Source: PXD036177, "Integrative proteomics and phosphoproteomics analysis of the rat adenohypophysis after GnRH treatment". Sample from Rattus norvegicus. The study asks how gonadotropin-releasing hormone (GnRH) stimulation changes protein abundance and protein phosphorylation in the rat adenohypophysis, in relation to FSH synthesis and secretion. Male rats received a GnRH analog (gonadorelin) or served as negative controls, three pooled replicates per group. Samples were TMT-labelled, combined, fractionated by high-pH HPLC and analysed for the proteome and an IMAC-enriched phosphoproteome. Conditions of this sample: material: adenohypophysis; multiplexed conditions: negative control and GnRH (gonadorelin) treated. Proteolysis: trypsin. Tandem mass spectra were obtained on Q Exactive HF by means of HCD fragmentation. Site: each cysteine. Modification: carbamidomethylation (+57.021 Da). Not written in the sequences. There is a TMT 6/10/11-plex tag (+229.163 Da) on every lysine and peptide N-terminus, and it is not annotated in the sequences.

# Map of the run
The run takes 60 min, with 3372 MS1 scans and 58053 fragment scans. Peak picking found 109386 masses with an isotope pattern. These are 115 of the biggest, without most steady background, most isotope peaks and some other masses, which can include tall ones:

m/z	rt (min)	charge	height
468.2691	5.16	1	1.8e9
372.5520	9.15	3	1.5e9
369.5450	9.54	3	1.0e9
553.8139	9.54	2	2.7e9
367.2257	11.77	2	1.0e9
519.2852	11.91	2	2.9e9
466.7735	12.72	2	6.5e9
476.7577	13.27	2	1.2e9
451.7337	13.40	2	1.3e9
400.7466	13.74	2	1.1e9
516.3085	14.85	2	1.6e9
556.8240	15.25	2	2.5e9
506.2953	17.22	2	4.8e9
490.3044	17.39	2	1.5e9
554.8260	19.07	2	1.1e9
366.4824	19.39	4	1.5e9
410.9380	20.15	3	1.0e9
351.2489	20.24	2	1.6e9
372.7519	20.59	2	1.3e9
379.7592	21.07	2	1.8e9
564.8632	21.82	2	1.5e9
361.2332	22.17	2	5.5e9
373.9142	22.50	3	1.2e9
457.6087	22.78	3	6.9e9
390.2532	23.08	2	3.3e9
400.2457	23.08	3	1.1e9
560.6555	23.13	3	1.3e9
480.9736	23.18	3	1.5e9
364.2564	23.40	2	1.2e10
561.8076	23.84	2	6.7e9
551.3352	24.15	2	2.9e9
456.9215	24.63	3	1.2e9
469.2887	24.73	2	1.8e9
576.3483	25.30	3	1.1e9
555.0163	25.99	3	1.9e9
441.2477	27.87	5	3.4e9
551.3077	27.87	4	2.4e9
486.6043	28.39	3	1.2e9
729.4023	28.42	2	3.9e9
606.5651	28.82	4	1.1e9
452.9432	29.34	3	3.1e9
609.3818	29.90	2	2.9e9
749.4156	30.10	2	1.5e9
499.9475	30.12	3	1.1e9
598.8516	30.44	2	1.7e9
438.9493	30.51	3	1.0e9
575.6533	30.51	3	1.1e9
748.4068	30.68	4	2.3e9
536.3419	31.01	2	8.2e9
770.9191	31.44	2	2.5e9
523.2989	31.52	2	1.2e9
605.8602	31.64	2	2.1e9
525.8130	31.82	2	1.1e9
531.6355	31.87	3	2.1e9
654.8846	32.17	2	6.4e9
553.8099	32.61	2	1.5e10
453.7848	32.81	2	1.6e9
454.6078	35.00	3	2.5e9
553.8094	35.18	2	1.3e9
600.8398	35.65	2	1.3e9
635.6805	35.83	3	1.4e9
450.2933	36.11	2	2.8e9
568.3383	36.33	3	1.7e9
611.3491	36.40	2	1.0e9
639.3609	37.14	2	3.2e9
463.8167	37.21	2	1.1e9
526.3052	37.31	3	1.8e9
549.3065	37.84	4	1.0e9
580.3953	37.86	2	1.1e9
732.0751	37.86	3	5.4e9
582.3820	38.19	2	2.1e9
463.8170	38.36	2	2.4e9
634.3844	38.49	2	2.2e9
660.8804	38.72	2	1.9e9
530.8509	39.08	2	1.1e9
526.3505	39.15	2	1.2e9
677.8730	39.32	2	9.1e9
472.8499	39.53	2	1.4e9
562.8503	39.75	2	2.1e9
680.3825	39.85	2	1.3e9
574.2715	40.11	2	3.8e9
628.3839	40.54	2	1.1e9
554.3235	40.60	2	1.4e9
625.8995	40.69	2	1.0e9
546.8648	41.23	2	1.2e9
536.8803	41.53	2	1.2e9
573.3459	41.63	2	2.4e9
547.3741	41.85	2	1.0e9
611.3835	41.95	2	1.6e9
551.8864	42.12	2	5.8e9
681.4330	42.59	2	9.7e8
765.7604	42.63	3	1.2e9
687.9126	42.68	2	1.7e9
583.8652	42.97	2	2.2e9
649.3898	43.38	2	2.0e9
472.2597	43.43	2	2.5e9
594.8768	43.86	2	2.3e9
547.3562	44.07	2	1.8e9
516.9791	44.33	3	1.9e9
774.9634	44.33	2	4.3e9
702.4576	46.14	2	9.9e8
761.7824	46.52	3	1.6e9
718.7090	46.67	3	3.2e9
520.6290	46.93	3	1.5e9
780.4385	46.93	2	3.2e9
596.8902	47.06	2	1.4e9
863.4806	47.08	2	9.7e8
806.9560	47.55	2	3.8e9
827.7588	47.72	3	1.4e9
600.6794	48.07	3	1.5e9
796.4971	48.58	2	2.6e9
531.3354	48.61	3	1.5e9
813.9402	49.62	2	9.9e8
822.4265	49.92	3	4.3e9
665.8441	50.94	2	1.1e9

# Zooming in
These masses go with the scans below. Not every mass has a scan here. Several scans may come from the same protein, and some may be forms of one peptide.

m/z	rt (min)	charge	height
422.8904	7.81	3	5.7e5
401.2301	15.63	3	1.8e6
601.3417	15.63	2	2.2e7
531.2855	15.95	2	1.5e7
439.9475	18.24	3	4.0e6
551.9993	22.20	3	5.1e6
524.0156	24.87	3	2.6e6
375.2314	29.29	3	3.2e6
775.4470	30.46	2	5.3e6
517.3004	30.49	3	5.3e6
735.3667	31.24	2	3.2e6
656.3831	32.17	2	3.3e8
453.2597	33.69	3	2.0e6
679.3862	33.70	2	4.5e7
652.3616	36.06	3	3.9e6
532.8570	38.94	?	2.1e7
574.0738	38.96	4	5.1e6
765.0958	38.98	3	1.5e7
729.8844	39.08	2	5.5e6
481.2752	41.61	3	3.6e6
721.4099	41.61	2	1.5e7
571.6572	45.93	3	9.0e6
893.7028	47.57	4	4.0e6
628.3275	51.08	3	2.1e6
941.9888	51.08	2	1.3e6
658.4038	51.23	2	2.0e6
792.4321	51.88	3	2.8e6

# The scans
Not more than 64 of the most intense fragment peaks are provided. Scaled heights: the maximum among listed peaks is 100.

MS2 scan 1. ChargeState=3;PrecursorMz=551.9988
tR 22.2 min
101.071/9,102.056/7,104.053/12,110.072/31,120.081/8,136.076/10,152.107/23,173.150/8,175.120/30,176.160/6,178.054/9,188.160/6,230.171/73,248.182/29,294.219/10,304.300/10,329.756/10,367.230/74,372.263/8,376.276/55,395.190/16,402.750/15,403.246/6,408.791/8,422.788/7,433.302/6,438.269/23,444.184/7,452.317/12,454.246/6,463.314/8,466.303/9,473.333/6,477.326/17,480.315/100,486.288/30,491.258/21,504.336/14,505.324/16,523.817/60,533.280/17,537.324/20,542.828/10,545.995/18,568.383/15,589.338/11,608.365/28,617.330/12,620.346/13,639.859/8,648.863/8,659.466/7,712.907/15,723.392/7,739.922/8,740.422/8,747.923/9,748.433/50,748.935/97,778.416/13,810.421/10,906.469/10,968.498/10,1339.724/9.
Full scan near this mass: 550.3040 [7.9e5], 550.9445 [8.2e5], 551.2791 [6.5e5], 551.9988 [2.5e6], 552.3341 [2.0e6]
Assignment: KVGTSDMTK (0.99)
Ions assigned:
| m/z | ion |
|---|---|
| 104.05 | Imm-M |
| 230.17 | whole tag |
| 294.22 | b1++ |
| 372.26 | b3++ |
| 376.28 | y1 |
| 422.79 | b4++ |
| 466.30 | b5++ |
| 477.33 | y2 |
| 523.82 | b6++ |
| 546.00 | precursor-H2O+++ |
| 589.34 | b7++ |
| 608.37 | y3 |
| 639.86 | b8++ |
| 723.39 | y4 |
| 810.42 | y5 |
| 968.50 | y7 |

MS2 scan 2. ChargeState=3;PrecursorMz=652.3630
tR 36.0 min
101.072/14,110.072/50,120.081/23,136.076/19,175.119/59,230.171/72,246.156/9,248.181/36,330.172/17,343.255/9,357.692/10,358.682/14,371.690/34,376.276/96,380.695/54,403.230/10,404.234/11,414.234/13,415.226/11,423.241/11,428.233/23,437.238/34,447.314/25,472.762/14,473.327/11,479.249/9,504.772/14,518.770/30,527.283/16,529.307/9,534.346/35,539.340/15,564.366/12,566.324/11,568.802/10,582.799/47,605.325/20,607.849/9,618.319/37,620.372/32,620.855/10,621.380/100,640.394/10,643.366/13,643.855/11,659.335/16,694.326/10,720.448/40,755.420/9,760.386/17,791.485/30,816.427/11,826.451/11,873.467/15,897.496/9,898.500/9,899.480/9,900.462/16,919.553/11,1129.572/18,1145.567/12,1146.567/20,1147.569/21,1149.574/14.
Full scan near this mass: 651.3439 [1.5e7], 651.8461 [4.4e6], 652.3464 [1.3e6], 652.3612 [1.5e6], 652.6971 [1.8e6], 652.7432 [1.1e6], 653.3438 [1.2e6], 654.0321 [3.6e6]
Assignment: EYHTLYQAVSSAK (0.99)
Ions assigned:
| m/z | ion |
|---|---|
| 101.07 | Imm-Q |
| 110.07 | Imm-H |
| 136.08 | Imm-Y |
| 230.17 | whole tag |
| 330.17 | b3++ |
| 371.69 | b4-H2O++ |
| 376.28 | y1 |
| 380.70 | b4++ |
| 428.23 | b5-H2O++ |
| 437.24 | b5++ |
| 447.31 | y2 |
| 518.77 | b6++ |
| 534.35 | y3 |
| 582.80 | b7++ |
| 618.32 | b8++ |
| 621.38 | y4 |
| 659.34 | b3 |
| 720.45 | y5 |
| 760.39 | b4 |
| 791.49 | y6 |
| 873.47 | b5 |
| 1147.57 | b7-NH3 |

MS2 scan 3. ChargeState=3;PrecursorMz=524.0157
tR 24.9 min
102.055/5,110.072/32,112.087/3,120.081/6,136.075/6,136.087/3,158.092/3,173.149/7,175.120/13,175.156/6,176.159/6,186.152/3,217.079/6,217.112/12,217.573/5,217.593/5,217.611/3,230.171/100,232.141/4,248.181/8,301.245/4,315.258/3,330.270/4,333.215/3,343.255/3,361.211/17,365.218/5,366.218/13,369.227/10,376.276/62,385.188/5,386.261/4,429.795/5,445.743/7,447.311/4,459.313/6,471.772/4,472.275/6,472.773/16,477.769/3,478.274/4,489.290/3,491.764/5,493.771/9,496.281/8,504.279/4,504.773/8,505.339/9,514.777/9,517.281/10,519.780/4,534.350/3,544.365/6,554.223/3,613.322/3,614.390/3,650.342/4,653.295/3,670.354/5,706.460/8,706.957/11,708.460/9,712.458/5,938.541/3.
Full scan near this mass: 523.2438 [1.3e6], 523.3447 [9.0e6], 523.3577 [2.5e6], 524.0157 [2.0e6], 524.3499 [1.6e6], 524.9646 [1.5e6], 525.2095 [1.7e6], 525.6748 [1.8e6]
Assignment: LSAKPAPAK (0.60); else something else (0.40)
Ions assigned:
| m/z | ion |
|---|---|
| 230.17 | whole tag |
| 315.26 | a1 |
| 343.26 | b1 |
| 376.28 | y1 |
| 429.80 | b4++ |
| 447.31 | y2 |
| 544.37 | y3 |
| 614.39 | y8++ |
| 712.46 | y5 |

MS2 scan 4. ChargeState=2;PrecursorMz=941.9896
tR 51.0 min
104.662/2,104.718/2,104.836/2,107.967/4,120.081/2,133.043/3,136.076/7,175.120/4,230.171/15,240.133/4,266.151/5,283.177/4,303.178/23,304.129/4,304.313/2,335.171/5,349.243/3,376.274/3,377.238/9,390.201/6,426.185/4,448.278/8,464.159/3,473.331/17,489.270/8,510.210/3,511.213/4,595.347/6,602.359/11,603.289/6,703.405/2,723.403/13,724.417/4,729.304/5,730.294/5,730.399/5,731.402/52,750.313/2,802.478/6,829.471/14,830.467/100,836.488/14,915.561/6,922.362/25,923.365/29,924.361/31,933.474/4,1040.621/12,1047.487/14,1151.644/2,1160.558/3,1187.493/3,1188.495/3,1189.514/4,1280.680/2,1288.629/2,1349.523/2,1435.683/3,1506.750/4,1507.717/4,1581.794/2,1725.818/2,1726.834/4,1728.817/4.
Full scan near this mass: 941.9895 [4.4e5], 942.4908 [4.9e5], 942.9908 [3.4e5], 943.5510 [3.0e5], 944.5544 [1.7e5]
Assignment: FAFQLPFAEGAGDGAR (0.99)
Ions assigned:
| m/z | ion |
|---|---|
| 120.08 | Imm-F |
| 175.12 | y1 |
| 230.17 | whole tag |
| 303.18 | y3 |
| 349.24 | a1 |
| 377.24 | b1 |
| 448.28 | b2 |
| 595.35 | b3 |
| 603.29 | y7 |
| 723.40 | b4 |
| 836.49 | b5 |
| 933.47 | precursor-NH3++ |
| 1047.49 | y11 |
| 1151.64 | b8 |
| 1160.56 | y12 |
| 1280.68 | b9 |
| 1288.63 | y13 |
| 1435.68 | y14 |
| 1506.75 | y15 |

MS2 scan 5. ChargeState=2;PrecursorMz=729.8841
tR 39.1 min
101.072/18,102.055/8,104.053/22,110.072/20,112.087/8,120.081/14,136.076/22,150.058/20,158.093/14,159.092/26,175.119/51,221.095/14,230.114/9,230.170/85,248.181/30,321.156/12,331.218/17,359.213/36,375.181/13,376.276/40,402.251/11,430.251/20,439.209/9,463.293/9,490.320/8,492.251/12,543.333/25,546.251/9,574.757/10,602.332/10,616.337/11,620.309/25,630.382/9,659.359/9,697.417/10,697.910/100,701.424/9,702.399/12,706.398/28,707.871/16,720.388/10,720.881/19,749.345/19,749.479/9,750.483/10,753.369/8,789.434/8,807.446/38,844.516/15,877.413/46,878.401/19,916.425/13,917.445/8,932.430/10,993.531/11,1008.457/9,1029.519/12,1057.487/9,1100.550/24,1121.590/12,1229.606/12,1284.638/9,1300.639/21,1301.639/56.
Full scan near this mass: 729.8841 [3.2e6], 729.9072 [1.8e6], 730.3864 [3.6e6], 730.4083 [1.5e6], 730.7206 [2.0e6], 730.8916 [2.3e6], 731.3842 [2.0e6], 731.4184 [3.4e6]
Assignment: EALYTWQYR (0.99)
Ions assigned:
| m/z | ion |
|---|---|
| 101.07 | Imm-Q |
| 102.06 | Imm-E |
| 112.09 | Imm-R-NH3 |
| 136.08 | Imm-Y |
| 158.09 | y1-NH3 |
| 159.09 | Imm-W |
| 175.12 | y1 |
| 230.17 | whole tag |
| 321.16 | y2-NH3 |
| 331.22 | a1 |
| 359.21 | b1 |
| 402.25 | a2 |
| 430.25 | b2 |
| 543.33 | b3 |
| 706.40 | b4 |
| 720.88 | precursor-H2O++ |
| 753.37 | y5 |
| 789.43 | b5-H2O |
| 807.45 | b5 |
| 916.43 | y6 |
| 993.53 | b6 |
| 1029.52 | y7 |
| 1100.55 | y8 |
| 1121.59 | b7 |
| 1284.64 | b8 |

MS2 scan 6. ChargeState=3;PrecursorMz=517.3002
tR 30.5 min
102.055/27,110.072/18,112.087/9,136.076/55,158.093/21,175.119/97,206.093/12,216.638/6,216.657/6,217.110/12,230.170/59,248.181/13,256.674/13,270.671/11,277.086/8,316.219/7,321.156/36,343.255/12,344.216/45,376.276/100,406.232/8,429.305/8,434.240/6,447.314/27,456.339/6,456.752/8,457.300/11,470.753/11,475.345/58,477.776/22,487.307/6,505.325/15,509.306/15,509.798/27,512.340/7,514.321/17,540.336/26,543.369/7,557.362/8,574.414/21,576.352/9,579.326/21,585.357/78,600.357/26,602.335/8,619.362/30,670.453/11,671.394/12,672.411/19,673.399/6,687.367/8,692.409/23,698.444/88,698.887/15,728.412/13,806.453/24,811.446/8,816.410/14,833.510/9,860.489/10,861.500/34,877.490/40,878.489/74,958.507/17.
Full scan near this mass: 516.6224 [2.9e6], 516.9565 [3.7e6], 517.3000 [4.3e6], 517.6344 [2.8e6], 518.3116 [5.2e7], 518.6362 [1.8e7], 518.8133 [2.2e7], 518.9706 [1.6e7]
Assignment: LLSETSNEAK (0.99)
Ions assigned:
| m/z | ion |
|---|---|
| 102.06 | Imm-E |
| 230.17 | whole tag |
| 343.26 | b1 |
| 376.28 | y1 |
| 429.31 | y2-H2O |
| 447.31 | y2 |
| 456.34 | b2 |
| 543.37 | b3 |
| 576.35 | y3 |
| 672.41 | b4 |
| 860.49 | b6 |
| 878.49 | y6 |
Looks chimeric with: NPVM[Oxidation]ELNEK (3+), giving b3 540.34, y3 619.36, b4 687.37, b5 816.41

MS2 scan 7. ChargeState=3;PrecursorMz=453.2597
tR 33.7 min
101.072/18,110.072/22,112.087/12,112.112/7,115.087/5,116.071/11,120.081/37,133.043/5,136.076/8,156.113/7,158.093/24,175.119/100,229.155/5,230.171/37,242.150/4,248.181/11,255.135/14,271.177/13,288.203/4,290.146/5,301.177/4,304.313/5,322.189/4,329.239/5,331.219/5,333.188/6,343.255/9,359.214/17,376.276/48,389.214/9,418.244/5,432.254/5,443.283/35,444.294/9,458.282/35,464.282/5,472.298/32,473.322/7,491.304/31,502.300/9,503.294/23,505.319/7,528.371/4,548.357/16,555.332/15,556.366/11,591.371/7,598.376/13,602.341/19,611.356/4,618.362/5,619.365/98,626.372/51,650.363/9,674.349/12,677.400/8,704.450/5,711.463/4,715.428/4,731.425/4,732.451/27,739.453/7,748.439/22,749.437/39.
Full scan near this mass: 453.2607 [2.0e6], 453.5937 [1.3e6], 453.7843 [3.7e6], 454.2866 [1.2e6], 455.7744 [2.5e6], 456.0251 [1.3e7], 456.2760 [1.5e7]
Assignment: VNLQGDIVDR (0.99)
Ions assigned:
| m/z | ion |
|---|---|
| 101.07 | Imm-Q |
| 112.09 | Imm-R-NH3 |
| 158.09 | y1-NH3 |
| 175.12 | y1 |
| 230.17 | whole tag |
| 290.15 | y2 |
| 329.24 | b1 |
| 389.21 | y3 |
| 443.28 | b2 |
| 502.30 | y4 |
| 528.37 | a3 |
| 556.37 | b3 |
| 674.35 | y6 |
Looks chimeric with: LDPALQDK (3+), giving y1 376.28, b2 458.28, y2 491.30, b3 555.33, y3 619.37, b4 626.37, y4 732.45, b5 739.45

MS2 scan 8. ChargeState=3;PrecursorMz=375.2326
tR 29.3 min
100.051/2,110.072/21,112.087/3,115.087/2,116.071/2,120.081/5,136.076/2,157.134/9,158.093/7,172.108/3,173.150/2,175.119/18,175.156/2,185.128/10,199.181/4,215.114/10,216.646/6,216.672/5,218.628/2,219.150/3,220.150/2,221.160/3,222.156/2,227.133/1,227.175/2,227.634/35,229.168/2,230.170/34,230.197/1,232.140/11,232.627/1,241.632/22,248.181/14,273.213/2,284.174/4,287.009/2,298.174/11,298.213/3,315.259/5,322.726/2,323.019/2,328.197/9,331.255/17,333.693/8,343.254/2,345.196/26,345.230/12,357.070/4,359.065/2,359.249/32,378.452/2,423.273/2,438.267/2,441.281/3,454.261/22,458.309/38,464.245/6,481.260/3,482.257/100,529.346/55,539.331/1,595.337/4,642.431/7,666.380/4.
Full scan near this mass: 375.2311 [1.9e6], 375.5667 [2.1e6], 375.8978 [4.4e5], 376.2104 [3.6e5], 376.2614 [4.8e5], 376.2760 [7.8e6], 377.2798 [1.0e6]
Assignment: DHLALLGR (0.99)
Ions assigned:
| m/z | ion |
|---|---|
| 110.07 | Imm-H |
| 112.09 | Imm-R-NH3 |
| 157.13 | LA-CO internal |
| 158.09 | y1-NH3 |
| 175.12 | y1 |
| 185.13 | LA internal |
| 199.18 | LL-CO internal |
| 215.11 | y2-NH3 |
| 227.18 | LL internal |
| 230.17 | whole tag |
| 232.14 | y2 |
| 232.63 | b2-H2O++ |
| 241.63 | b2++ |
| 298.17 | b3++ |
| 298.21 | LAL internal |
| 328.20 | y3-NH3 |
| 333.69 | b4++ |
| 345.20 | b1 |
| 441.28 | y4-NH3 |
| 454.26 | a2 |
| 458.31 | y4 |
| 464.25 | b2-H2O |
| 482.26 | b2 |
| 529.35 | y5 |
| 595.34 | b3 |
| 642.43 | y6 |
| 666.38 | b4 |

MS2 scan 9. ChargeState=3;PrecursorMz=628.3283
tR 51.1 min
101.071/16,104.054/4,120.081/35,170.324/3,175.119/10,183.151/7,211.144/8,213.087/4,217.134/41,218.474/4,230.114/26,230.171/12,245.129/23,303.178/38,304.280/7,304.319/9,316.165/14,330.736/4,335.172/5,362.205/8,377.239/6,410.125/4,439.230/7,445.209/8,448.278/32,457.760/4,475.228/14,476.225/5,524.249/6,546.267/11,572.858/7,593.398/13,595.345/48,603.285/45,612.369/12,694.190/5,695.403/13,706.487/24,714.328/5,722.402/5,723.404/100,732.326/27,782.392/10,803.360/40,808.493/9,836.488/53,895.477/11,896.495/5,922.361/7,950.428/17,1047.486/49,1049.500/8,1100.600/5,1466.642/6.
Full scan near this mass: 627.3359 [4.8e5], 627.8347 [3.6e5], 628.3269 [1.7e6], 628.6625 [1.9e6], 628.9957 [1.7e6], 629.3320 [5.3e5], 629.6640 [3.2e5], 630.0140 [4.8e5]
The same neutral mass as scan 4, at another charge and at about the same time. Shared peaks include that scan's b2, b3, b4, b5, y1, y3, y7 and y11.
Assignment: FAFQLPFAEGAGDGAR (0.99)
Ions assigned:
| m/z | ion |
|---|---|
| 101.07 | Imm-Q |
| 120.08 | Imm-F |
| 175.12 | y1 |
| 183.15 | LP-CO internal |
| 211.14 | LP internal |
| 217.13 | PF-CO internal |
| 230.17 | whole tag |
| 245.13 | PF internal |
| 303.18 | y3 |
| 316.17 | PFA internal |
| 377.24 | b1 |
| 445.21 | PFAE internal |
| 448.28 | b2 |
| 475.23 | y5 |
| 524.25 | y11++ |
| 546.27 | y6 |
| 595.35 | b3 |
| 603.29 | y7 |
| 723.40 | b4 |
| 732.33 | y8 |
| 803.36 | y9 |
| 808.49 | a5 |
| 836.49 | b5 |
| 950.43 | y10 |
| 1047.49 | y11 |

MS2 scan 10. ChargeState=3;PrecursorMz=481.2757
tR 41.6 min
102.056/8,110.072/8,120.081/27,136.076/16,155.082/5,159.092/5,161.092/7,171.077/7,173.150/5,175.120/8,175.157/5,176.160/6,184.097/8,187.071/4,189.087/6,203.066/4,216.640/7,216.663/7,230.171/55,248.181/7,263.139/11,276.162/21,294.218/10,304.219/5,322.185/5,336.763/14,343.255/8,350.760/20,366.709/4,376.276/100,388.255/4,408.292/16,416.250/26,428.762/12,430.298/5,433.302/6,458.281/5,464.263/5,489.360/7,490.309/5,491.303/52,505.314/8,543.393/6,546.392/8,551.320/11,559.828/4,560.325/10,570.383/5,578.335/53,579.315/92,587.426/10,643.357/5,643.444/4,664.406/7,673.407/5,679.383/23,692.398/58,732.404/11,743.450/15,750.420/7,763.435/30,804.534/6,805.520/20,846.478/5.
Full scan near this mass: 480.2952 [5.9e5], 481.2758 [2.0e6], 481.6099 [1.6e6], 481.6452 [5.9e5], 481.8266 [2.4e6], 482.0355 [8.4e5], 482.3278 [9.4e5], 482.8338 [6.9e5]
Assignment: WYLATSDK (0.99)
Ions assigned:
| m/z | ion |
|---|---|
| 136.08 | Imm-Y |
| 159.09 | Imm-W |
| 161.09 | TS-CO internal |
| 171.08 | TS-H2O internal |
| 189.09 | TS internal |
| 203.07 | SD internal |
| 230.17 | whole tag |
| 366.71 | y5-H2O++ |
| 376.28 | y1 |
| 388.26 | a1 |
| 416.25 | b1 |
| 491.30 | y2 |
| 551.32 | a2 |
| 560.33 | y3-H2O |
| 578.34 | y3 |
| 579.32 | b2 |
| 664.41 | a3 |
| 679.38 | y4 |
| 692.40 | b3 |
| 732.40 | y5-H2O |
| 750.42 | y5 |
| 763.44 | b4 |
| 846.48 | b5-H2O |

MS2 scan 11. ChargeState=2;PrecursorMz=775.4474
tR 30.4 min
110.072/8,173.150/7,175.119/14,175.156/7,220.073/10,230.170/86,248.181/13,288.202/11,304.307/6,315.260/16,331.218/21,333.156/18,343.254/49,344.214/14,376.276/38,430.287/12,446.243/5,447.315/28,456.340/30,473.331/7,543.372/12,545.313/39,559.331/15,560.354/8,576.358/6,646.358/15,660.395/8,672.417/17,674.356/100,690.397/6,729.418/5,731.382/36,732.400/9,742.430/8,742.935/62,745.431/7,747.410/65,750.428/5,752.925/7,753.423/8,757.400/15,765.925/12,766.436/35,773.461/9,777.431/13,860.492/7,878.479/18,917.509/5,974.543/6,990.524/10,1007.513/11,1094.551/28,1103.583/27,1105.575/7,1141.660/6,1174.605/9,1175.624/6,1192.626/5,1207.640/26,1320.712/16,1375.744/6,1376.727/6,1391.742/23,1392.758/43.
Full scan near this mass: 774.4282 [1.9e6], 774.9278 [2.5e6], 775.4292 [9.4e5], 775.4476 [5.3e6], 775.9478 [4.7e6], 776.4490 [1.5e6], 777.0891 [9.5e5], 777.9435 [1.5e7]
The same neutral mass as scan 6, in a different charge state and at about the same time. The peaks in common include scan 6's b2, b3, b4, b6, y1, y2, y3 and y6.
Assignment: LLSETSNEAK (0.99)
Ions assigned:
| m/z | ion |
|---|---|
| 230.17 | whole tag |
| 315.26 | a1 |
| 343.25 | b1 |
| 376.28 | y1 |
| 430.29 | y2-NH3 |
| 447.32 | y2 |
| 456.34 | b2 |
| 543.37 | b3 |
| 559.33 | y3-NH3 |
| 576.36 | y3 |
| 672.42 | b4 |
| 690.40 | y4 |
| 766.44 | precursor-H2O++ |
| 773.46 | b5 |
| 777.43 | y5 |
| 860.49 | b6 |
| 878.48 | y6 |
| 974.54 | b7 |
| 1007.51 | y7 |
| 1094.55 | y8 |
| 1103.58 | b8 |
| 1174.61 | b9 |
| 1207.64 | y9 |

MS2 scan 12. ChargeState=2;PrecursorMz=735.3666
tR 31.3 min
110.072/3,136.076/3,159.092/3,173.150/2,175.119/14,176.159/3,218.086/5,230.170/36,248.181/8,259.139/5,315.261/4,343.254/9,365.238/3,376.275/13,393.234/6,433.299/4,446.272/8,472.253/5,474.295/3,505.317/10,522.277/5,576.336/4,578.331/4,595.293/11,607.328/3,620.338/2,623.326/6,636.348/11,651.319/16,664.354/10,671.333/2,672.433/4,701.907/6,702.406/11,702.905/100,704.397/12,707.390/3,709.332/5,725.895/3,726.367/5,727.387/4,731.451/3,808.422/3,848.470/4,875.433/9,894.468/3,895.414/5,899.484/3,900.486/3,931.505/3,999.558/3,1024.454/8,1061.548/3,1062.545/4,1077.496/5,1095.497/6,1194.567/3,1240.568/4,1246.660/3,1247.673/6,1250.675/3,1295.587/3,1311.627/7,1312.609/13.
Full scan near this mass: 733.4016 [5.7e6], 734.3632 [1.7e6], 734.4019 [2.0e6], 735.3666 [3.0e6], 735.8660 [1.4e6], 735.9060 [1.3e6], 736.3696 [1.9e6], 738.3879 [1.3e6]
Assignment: YSDNWEAVTR (0.99)
Ions assigned:
| m/z | ion |
|---|---|
| 136.08 | Imm-Y |
| 159.09 | Imm-W |
| 175.12 | y1 |
| 230.17 | whole tag |
| 259.14 | y2-NH3 |
| 365.24 | a1 |
| 393.23 | b1 |
| 446.27 | y4 |
| 595.29 | b3 |
| 709.33 | b4 |
| 726.37 | precursor-H2O++ |
| 875.43 | y7 |
| 895.41 | b5 |
| 1024.45 | b6 |
| 1077.50 | y9 |
| 1095.50 | b7 |
| 1194.57 | b8 |

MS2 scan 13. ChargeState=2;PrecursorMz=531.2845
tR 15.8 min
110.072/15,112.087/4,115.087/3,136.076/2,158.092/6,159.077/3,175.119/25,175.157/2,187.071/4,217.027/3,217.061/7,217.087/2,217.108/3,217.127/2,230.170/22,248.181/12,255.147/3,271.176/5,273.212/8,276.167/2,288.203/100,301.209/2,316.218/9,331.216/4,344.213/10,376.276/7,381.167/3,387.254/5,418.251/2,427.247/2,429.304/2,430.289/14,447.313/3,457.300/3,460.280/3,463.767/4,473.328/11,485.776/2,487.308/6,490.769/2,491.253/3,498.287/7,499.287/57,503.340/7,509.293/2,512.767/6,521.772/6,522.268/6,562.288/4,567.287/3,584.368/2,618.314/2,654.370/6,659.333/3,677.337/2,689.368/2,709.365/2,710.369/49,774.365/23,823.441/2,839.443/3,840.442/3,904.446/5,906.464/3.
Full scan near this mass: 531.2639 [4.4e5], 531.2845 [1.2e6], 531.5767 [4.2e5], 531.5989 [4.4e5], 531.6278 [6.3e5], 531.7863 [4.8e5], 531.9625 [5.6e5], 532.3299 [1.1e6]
Assignment: NM[Oxidation]APDLR (0.80); else NMSPDLR (0.20)
More than one sequence is compatible with the scan.
Ions assigned under the best match:
| m/z | ion |
|---|---|
| 112.09 | Imm-R-NH3 |
| 158.09 | y1-NH3 |
| 175.12 | y1 |
| 230.17 | whole tag |
| 271.18 | y2-NH3 |
| 288.20 | y2 |
| 316.22 | a1 |
| 344.21 | b1 |
| 427.25 | b2-CH4SO |
| 491.25 | b2 |
| 498.29 | b3-CH4SO |
| 499.29 | precursor-CH4SO++ |
| 562.29 | b3 |
| 659.33 | b4 |
| 710.37 | b5-CH4SO |
| 774.37 | b5 |

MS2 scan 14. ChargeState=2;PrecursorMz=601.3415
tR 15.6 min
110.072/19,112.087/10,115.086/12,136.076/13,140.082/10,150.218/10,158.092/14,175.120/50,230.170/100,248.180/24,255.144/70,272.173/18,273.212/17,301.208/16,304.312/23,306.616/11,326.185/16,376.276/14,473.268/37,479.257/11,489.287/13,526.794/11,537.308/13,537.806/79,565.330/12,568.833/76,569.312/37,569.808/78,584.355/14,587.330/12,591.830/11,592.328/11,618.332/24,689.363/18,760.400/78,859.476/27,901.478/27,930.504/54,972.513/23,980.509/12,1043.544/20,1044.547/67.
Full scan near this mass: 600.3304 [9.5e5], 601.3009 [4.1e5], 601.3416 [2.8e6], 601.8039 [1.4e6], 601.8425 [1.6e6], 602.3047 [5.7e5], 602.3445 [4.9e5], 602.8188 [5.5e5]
Assignment: ASTEAAVAPR (0.99)
Ions assigned:
| m/z | ion |
|---|---|
| 112.09 | Imm-R-NH3 |
| 158.09 | y1-NH3 |
| 175.12 | y1 |
| 230.17 | whole tag |
| 255.14 | y2-NH3 |
| 272.17 | y2 |
| 273.21 | a1 |
| 301.21 | b1 |
| 326.19 | y3-NH3 |
| 489.29 | b3 |
| 584.36 | y6 |
| 618.33 | b4 |
| 689.36 | b5 |
| 760.40 | b6 |
| 859.48 | b7 |
| 901.48 | y9 |
| 930.50 | b8 |

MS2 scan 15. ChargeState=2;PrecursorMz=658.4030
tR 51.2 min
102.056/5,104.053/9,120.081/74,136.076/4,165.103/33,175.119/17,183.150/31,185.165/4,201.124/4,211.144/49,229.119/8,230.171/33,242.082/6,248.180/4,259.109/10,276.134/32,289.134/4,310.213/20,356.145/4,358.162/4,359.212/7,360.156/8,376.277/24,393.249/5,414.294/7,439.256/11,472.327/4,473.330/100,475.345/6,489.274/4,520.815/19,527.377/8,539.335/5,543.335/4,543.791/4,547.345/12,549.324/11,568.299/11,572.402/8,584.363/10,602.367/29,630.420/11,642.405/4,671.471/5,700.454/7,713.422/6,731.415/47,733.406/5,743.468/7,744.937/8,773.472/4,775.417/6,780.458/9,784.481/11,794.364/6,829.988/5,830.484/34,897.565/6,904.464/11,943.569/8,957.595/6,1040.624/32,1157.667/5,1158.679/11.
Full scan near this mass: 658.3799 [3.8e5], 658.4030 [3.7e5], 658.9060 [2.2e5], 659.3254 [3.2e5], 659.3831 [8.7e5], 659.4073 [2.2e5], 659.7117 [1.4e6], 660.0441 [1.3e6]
Assignment: EAIVAALLMR (0.90)
Ions assigned:
| m/z | ion |
|---|---|
| 102.06 | Imm-E |
| 104.05 | Imm-M |
| 175.12 | y1 |
| 230.17 | whole tag |
| 289.13 | y2-NH3 |
| 359.21 | b1 |
| 543.34 | b3 |
| 642.41 | b4 |
| 773.47 | y7 |
| 784.48 | b6 |
| 897.57 | b7 |
| 957.60 | y9 |

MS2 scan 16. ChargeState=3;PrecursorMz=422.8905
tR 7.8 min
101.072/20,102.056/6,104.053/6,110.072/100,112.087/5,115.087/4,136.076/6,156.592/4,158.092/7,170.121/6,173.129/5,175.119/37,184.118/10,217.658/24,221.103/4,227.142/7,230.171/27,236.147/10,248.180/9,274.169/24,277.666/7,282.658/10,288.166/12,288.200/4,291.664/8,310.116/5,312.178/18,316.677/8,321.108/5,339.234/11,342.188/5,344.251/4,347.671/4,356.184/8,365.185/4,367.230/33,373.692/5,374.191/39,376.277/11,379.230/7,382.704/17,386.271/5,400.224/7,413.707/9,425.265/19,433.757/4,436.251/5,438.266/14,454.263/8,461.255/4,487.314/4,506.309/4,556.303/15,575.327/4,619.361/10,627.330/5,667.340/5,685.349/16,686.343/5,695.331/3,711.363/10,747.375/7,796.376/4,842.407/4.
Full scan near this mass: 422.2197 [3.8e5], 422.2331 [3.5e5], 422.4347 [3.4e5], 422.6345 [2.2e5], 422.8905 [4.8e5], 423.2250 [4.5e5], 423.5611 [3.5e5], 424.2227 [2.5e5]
Assignment: HSQEMIHR (0.99)
Ions assigned:
| m/z | ion |
|---|---|
| 101.07 | Imm-Q |
| 102.06 | Imm-E |
| 104.05 | Imm-M |
| 110.07 | Imm-H |
| 112.09 | Imm-R-NH3 |
| 156.59 | y2++ |
| 158.09 | y1-NH3 |
| 175.12 | y1 |
| 184.12 | b1++ |
| 230.17 | whole tag |
| 282.66 | b3-H2O++ |
| 291.66 | b3++ |
| 312.18 | y2 |
| 339.23 | a1 |
| 347.67 | b4-NH3++ |
| 356.18 | b4++ |
| 367.23 | b1 |
| 425.27 | y3 |
| 436.25 | b2-H2O |
| 454.26 | b2 |
| 556.30 | y4 |
| 667.34 | y5-H2O |
| 685.35 | y5 |
| 711.36 | b4 |
| 796.38 | y6-NH3 |
| 842.41 | b5 |

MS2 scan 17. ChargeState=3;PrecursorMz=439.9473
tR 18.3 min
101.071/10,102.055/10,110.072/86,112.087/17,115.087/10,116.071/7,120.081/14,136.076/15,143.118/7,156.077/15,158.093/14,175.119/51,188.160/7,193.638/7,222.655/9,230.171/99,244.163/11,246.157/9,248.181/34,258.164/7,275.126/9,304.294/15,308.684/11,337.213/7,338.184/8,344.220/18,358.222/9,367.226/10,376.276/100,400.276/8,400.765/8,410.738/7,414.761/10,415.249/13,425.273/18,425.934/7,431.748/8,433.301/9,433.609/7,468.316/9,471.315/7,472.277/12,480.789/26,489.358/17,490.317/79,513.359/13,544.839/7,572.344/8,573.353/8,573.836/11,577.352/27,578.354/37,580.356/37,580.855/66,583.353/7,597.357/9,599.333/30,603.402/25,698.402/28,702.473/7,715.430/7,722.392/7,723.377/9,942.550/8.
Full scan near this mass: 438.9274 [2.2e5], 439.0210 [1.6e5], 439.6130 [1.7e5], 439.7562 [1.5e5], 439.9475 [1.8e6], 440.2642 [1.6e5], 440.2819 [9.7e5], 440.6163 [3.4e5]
Assignment: RETVINK (0.98)
Ions assigned:
| m/z | ion |
|---|---|
| 102.06 | Imm-E |
| 112.09 | Imm-R-NH3 |
| 193.64 | b1++ |
| 230.17 | whole tag |
| 258.16 | b2++ |
| 308.68 | b3++ |
| 358.22 | b4++ |
| 376.28 | y1 |
| 414.76 | b5++ |
| 490.32 | y2 |
| 599.33 | b3-NH3 |
| 603.40 | y3 |
| 698.40 | b4-NH3 |
| 702.47 | y4 |
| 715.43 | b4 |
| 942.55 | b6 |

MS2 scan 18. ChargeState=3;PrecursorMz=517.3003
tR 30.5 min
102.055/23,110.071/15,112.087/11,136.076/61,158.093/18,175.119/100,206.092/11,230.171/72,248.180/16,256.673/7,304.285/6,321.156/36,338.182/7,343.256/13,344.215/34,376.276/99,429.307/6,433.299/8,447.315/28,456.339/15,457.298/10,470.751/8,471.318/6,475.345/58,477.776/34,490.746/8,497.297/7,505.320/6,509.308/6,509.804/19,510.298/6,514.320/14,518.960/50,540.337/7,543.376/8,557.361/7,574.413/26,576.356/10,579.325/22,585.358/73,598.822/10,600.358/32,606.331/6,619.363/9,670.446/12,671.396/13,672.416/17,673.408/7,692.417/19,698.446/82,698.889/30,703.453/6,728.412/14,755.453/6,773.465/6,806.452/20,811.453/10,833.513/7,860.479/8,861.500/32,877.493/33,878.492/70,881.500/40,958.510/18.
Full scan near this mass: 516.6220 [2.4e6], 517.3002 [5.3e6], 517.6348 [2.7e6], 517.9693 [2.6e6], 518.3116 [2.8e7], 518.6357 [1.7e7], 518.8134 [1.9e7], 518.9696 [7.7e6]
The same precursor as scan 6 and at about the same time. The peaks in common include scan 6's b2, b3, b4, b6, y1, y2, y3 and y6.
Assignment: LLSETSNEAK (0.99)
Ions assigned:
| m/z | ion |
|---|---|
| 102.06 | Imm-E |
| 230.17 | whole tag |
| 343.26 | b1 |
| 376.28 | y1 |
| 429.31 | y2-H2O |
| 447.32 | y2 |
| 456.34 | b2 |
| 543.38 | b3 |
| 576.36 | y3 |
| 672.42 | b4 |
| 755.45 | b5-H2O |
| 773.47 | b5 |
| 860.48 | b6 |
| 878.49 | y6 |

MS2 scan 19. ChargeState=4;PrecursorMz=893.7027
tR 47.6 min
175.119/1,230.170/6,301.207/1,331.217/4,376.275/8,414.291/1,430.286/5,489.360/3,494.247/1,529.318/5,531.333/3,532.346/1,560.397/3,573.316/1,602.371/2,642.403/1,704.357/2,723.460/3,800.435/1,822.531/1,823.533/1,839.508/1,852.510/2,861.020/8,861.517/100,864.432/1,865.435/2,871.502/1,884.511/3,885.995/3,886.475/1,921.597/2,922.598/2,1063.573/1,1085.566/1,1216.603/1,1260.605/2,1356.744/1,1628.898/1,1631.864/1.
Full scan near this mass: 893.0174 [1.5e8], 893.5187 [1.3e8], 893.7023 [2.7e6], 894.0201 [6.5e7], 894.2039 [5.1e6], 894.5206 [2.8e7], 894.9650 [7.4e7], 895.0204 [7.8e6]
Assignment: SPPGAGVGGTGAGDPLLDPGLGLGPGQVSASSPDDGGR (0.60); else something else (0.40)
Ions assigned:
| m/z | ion |
|---|---|
| 175.12 | y1 |
| 230.17 | whole tag |
Looks chimeric with: TVTAM[Oxidation]DVVYALK (2+), giving y1 376.28, b2 430.29, y2 489.36, b3 531.33, y3 560.40, b4 602.37, y4 723.46, y5 822.53, b6 864.43, y6 921.60

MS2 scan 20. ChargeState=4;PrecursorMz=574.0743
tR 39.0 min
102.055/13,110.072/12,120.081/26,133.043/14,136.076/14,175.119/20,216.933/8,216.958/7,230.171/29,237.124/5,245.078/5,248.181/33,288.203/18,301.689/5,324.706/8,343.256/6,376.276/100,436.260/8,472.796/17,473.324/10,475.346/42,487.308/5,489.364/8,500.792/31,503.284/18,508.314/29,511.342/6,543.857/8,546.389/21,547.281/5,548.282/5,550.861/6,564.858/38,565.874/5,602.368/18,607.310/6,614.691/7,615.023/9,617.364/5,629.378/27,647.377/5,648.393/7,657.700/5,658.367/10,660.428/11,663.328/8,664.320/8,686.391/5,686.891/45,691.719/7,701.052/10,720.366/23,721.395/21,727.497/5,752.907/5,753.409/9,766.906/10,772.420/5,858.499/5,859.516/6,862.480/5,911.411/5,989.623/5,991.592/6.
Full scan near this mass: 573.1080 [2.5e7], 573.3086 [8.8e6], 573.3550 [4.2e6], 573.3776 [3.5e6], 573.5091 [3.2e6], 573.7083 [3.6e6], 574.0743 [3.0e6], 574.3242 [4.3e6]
Assignment: KLEDAIEDCTNAVK (0.99)
Ions assigned:
| m/z | ion |
|---|---|
| 102.06 | Imm-E |
| 133.04 | Imm-C(cam) |
| 230.17 | whole tag |
| 376.28 | y1 |
| 472.80 | b4++ |
| 475.35 | y2 |
| 508.31 | b5++ |
| 564.86 | b6++ |
| 629.38 | b7++ |
| 660.43 | y4 |
| 686.89 | b8++ |
| 766.91 | b9++ |

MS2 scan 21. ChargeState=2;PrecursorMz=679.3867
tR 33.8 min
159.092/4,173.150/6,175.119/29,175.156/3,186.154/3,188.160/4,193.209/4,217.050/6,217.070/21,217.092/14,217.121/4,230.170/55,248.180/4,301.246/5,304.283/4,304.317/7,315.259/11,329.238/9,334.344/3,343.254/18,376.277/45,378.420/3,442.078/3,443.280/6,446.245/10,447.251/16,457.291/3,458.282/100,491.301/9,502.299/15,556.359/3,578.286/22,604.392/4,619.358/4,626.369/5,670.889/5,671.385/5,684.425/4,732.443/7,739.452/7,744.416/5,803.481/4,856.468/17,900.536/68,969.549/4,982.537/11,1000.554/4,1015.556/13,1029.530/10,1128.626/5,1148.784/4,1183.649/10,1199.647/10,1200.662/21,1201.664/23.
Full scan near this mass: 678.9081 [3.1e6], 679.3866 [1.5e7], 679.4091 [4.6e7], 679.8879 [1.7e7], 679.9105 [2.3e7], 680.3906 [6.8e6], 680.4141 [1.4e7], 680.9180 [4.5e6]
The same neutral mass as scan 7, at another charge and at about the same time. The peaks in common include scan 7's b1, b2, b3, y1 and y4.
Assignment: VNLQGDIVDR (0.99)
Ions assigned:
| m/z | ion |
|---|---|
| 175.12 | y1 |
| 230.17 | whole tag |
| 301.25 | a1 |
| 329.24 | b1 |
| 443.28 | b2 |
| 502.30 | y4 |
| 556.36 | b3 |
| 684.43 | b4 |
| 856.47 | b6 |
| 969.55 | b7 |
| 1029.53 | y9 |
| 1183.65 | b9 |
Looks chimeric with: LDPALQDK (2+), giving y1 376.28, b2 458.28, y2 491.30, y3 619.36, b4 626.37, y4 732.44, b5 739.45, y5 803.48, y6 900.54, b7 982.54, y7 1015.56

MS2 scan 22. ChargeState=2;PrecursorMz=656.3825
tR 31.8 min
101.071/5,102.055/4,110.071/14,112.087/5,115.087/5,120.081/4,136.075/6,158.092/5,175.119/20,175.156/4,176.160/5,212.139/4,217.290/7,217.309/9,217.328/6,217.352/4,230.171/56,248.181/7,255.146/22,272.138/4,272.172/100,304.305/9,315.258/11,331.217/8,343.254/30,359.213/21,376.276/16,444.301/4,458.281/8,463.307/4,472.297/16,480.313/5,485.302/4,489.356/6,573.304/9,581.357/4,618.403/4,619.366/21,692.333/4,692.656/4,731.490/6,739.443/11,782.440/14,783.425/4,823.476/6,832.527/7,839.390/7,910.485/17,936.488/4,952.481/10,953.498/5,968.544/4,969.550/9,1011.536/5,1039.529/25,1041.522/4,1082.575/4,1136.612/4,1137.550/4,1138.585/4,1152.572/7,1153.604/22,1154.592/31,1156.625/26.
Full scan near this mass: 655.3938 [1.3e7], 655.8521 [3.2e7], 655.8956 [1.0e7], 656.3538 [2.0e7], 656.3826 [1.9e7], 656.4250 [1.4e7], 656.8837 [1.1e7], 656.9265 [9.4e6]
Assignment: LDDTYVK (0.75); else DLDSYLK (0.10); else something else (0.15)
More than one sequence is compatible with the scan.
Ions assigned under the best match:
| m/z | ion |
|---|---|
| 136.08 | Imm-Y |
| 230.17 | whole tag |
| 315.26 | a1 |
| 343.25 | b1 |
| 376.28 | y1 |
| 458.28 | b2 |
| 573.30 | b3 |
| 936.49 | b6 |
| 952.48 | y6-NH3 |
Looks chimeric with: EIFYQEPR (2+), giving y1 175.12, y2 272.17, b2 472.30, b3 619.37, y5 692.33, b5 910.49, b6 1039.53

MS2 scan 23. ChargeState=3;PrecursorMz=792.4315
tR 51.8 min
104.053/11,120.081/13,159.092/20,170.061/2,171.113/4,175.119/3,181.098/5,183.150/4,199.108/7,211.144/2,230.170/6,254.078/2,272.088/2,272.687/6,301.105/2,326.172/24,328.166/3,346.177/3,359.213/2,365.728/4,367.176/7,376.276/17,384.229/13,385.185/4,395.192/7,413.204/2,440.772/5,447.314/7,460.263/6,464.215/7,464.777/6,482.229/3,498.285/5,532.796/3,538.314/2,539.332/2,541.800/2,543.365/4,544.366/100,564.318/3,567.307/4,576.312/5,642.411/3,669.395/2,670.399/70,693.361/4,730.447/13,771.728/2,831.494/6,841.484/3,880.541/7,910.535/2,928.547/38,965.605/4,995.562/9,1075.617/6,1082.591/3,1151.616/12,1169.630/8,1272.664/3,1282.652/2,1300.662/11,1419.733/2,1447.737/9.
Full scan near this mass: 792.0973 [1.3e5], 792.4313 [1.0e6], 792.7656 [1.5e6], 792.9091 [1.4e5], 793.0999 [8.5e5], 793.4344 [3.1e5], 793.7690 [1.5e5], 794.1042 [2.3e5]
Assignment: ETPLPIDSSMFPTWPAK (0.99)
Ions assigned:
| m/z | ion |
|---|---|
| 104.05 | Imm-M |
| 120.08 | Imm-F |
| 159.09 | Imm-W |
| 171.11 | TP-CO internal |
| 181.10 | TP-H2O internal |
| 183.15 | PL-CO internal |
| 199.11 | TP internal |
| 211.14 | PL internal |
| 230.17 | whole tag |
| 272.69 | y3++ |
| 326.17 | PID internal |
| 328.17 | FPT-H2O internal |
| 346.18 | FPT internal |
| 359.21 | b1 |
| 365.73 | y4++ |
| 367.18 | PTW-H2O internal |
| 376.28 | y1 |
| 385.19 | PTW internal |
| 413.20 | PIDS internal |
| 447.31 | y2 |
| 460.26 | b2 |
| 464.78 | y6++ |
| 538.31 | y7++ |
| 544.37 | y3 |
| 670.40 | b4 |
| 730.45 | y4 |
| 831.49 | y5 |
| 880.54 | b6 |
| 910.54 | y6-H2O |
| 928.55 | y6 |
| 995.56 | b7 |
| 1075.62 | y7 |
| 1082.59 | b8 |
| 1151.62 | b9-H2O |
| 1169.63 | b9 |
| 1282.65 | b10-H2O |
| 1300.66 | b10 |
| 1419.73 | a11 |
| 1447.74 | b11 |

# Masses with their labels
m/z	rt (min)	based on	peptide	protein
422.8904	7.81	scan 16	HSQEMIHR	Rnf213
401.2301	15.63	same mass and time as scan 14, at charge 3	ASTEAAVAPR	Ppp1r3f
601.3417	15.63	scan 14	ASTEAAVAPR	Ppp1r3f
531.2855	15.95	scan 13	NM[Oxidation]APDLR (uncertain)	Add1, if the peptide is right
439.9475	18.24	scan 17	RETVINK	Igf2r
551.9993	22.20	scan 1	KVGTSDMTK	Igf2r
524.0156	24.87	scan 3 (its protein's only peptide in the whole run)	LSAKPAPAK (uncertain)	Hmgn1l1, if the peptide is right (rests on one peptide)
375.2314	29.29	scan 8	DHLALLGR	Ctsz
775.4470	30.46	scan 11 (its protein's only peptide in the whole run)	LLSETSNEAK	Tspan8 (rests on one peptide)
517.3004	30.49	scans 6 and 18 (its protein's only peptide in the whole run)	LLSETSNEAK	Tspan8 (rests on one peptide)
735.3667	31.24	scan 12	YSDNWEAVTR	Igf2r
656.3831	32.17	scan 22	LDDTYVK (uncertain)	Dnajc7, if the peptide is right
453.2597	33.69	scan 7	VNLQGDIVDR	Add1
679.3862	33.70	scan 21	VNLQGDIVDR	Add1
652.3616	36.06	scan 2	EYHTLYQAVSSAK	Rnf213
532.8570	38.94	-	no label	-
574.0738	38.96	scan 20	KLEDAIEDCTNAVK	Dnajc7
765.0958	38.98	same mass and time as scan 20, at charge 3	KLEDAIEDCTNAVK	Dnajc7
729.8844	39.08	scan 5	EALYTWQYR	Wdr35
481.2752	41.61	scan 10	WYLATSDK	AP complex subunit sigma (A6J051)
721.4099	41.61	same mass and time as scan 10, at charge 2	WYLATSDK	AP complex subunit sigma (A6J051)
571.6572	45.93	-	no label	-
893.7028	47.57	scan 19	SPPGAGVGGTGAGDPLLDPGLGLGPGQVSASSPDDGGR (uncertain)	Ppp1r3f, if the peptide is right
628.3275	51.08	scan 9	FAFQLPFAEGAGDGAR	Ppp1r3f
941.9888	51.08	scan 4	FAFQLPFAEGAGDGAR	Ppp1r3f
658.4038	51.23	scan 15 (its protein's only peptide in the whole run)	EAIVAALLMR	Ddx27 (rests on one peptide)
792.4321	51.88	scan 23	ETPLPIDSSMFPTWPAK	Cdk11b

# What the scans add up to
- Scans 1, 12 and 17: 3 peptides of Cation-independent mannose-6-phosphate receptor (Igf2r, G3V824). These scans cover residues 1378-1387, 2197-2205 and 2320-2326 of its 2481 residues.
- Scans 2 and 16: 2 peptides of Ring finger protein 213 (Rnf213, A0A8I6AKP6). These scans cover residues 1318-1330 and 2501-2508 of its 5158 residues.
- Scans 4, 9 and 14: 2 peptides of Protein phosphatase 1, regulatory subunit 3F (Ppp1r3f, A0A8I6AHW4). These scans cover residues 26-35 and 242-257 of its 801 residues. Scan 19 may belong here too.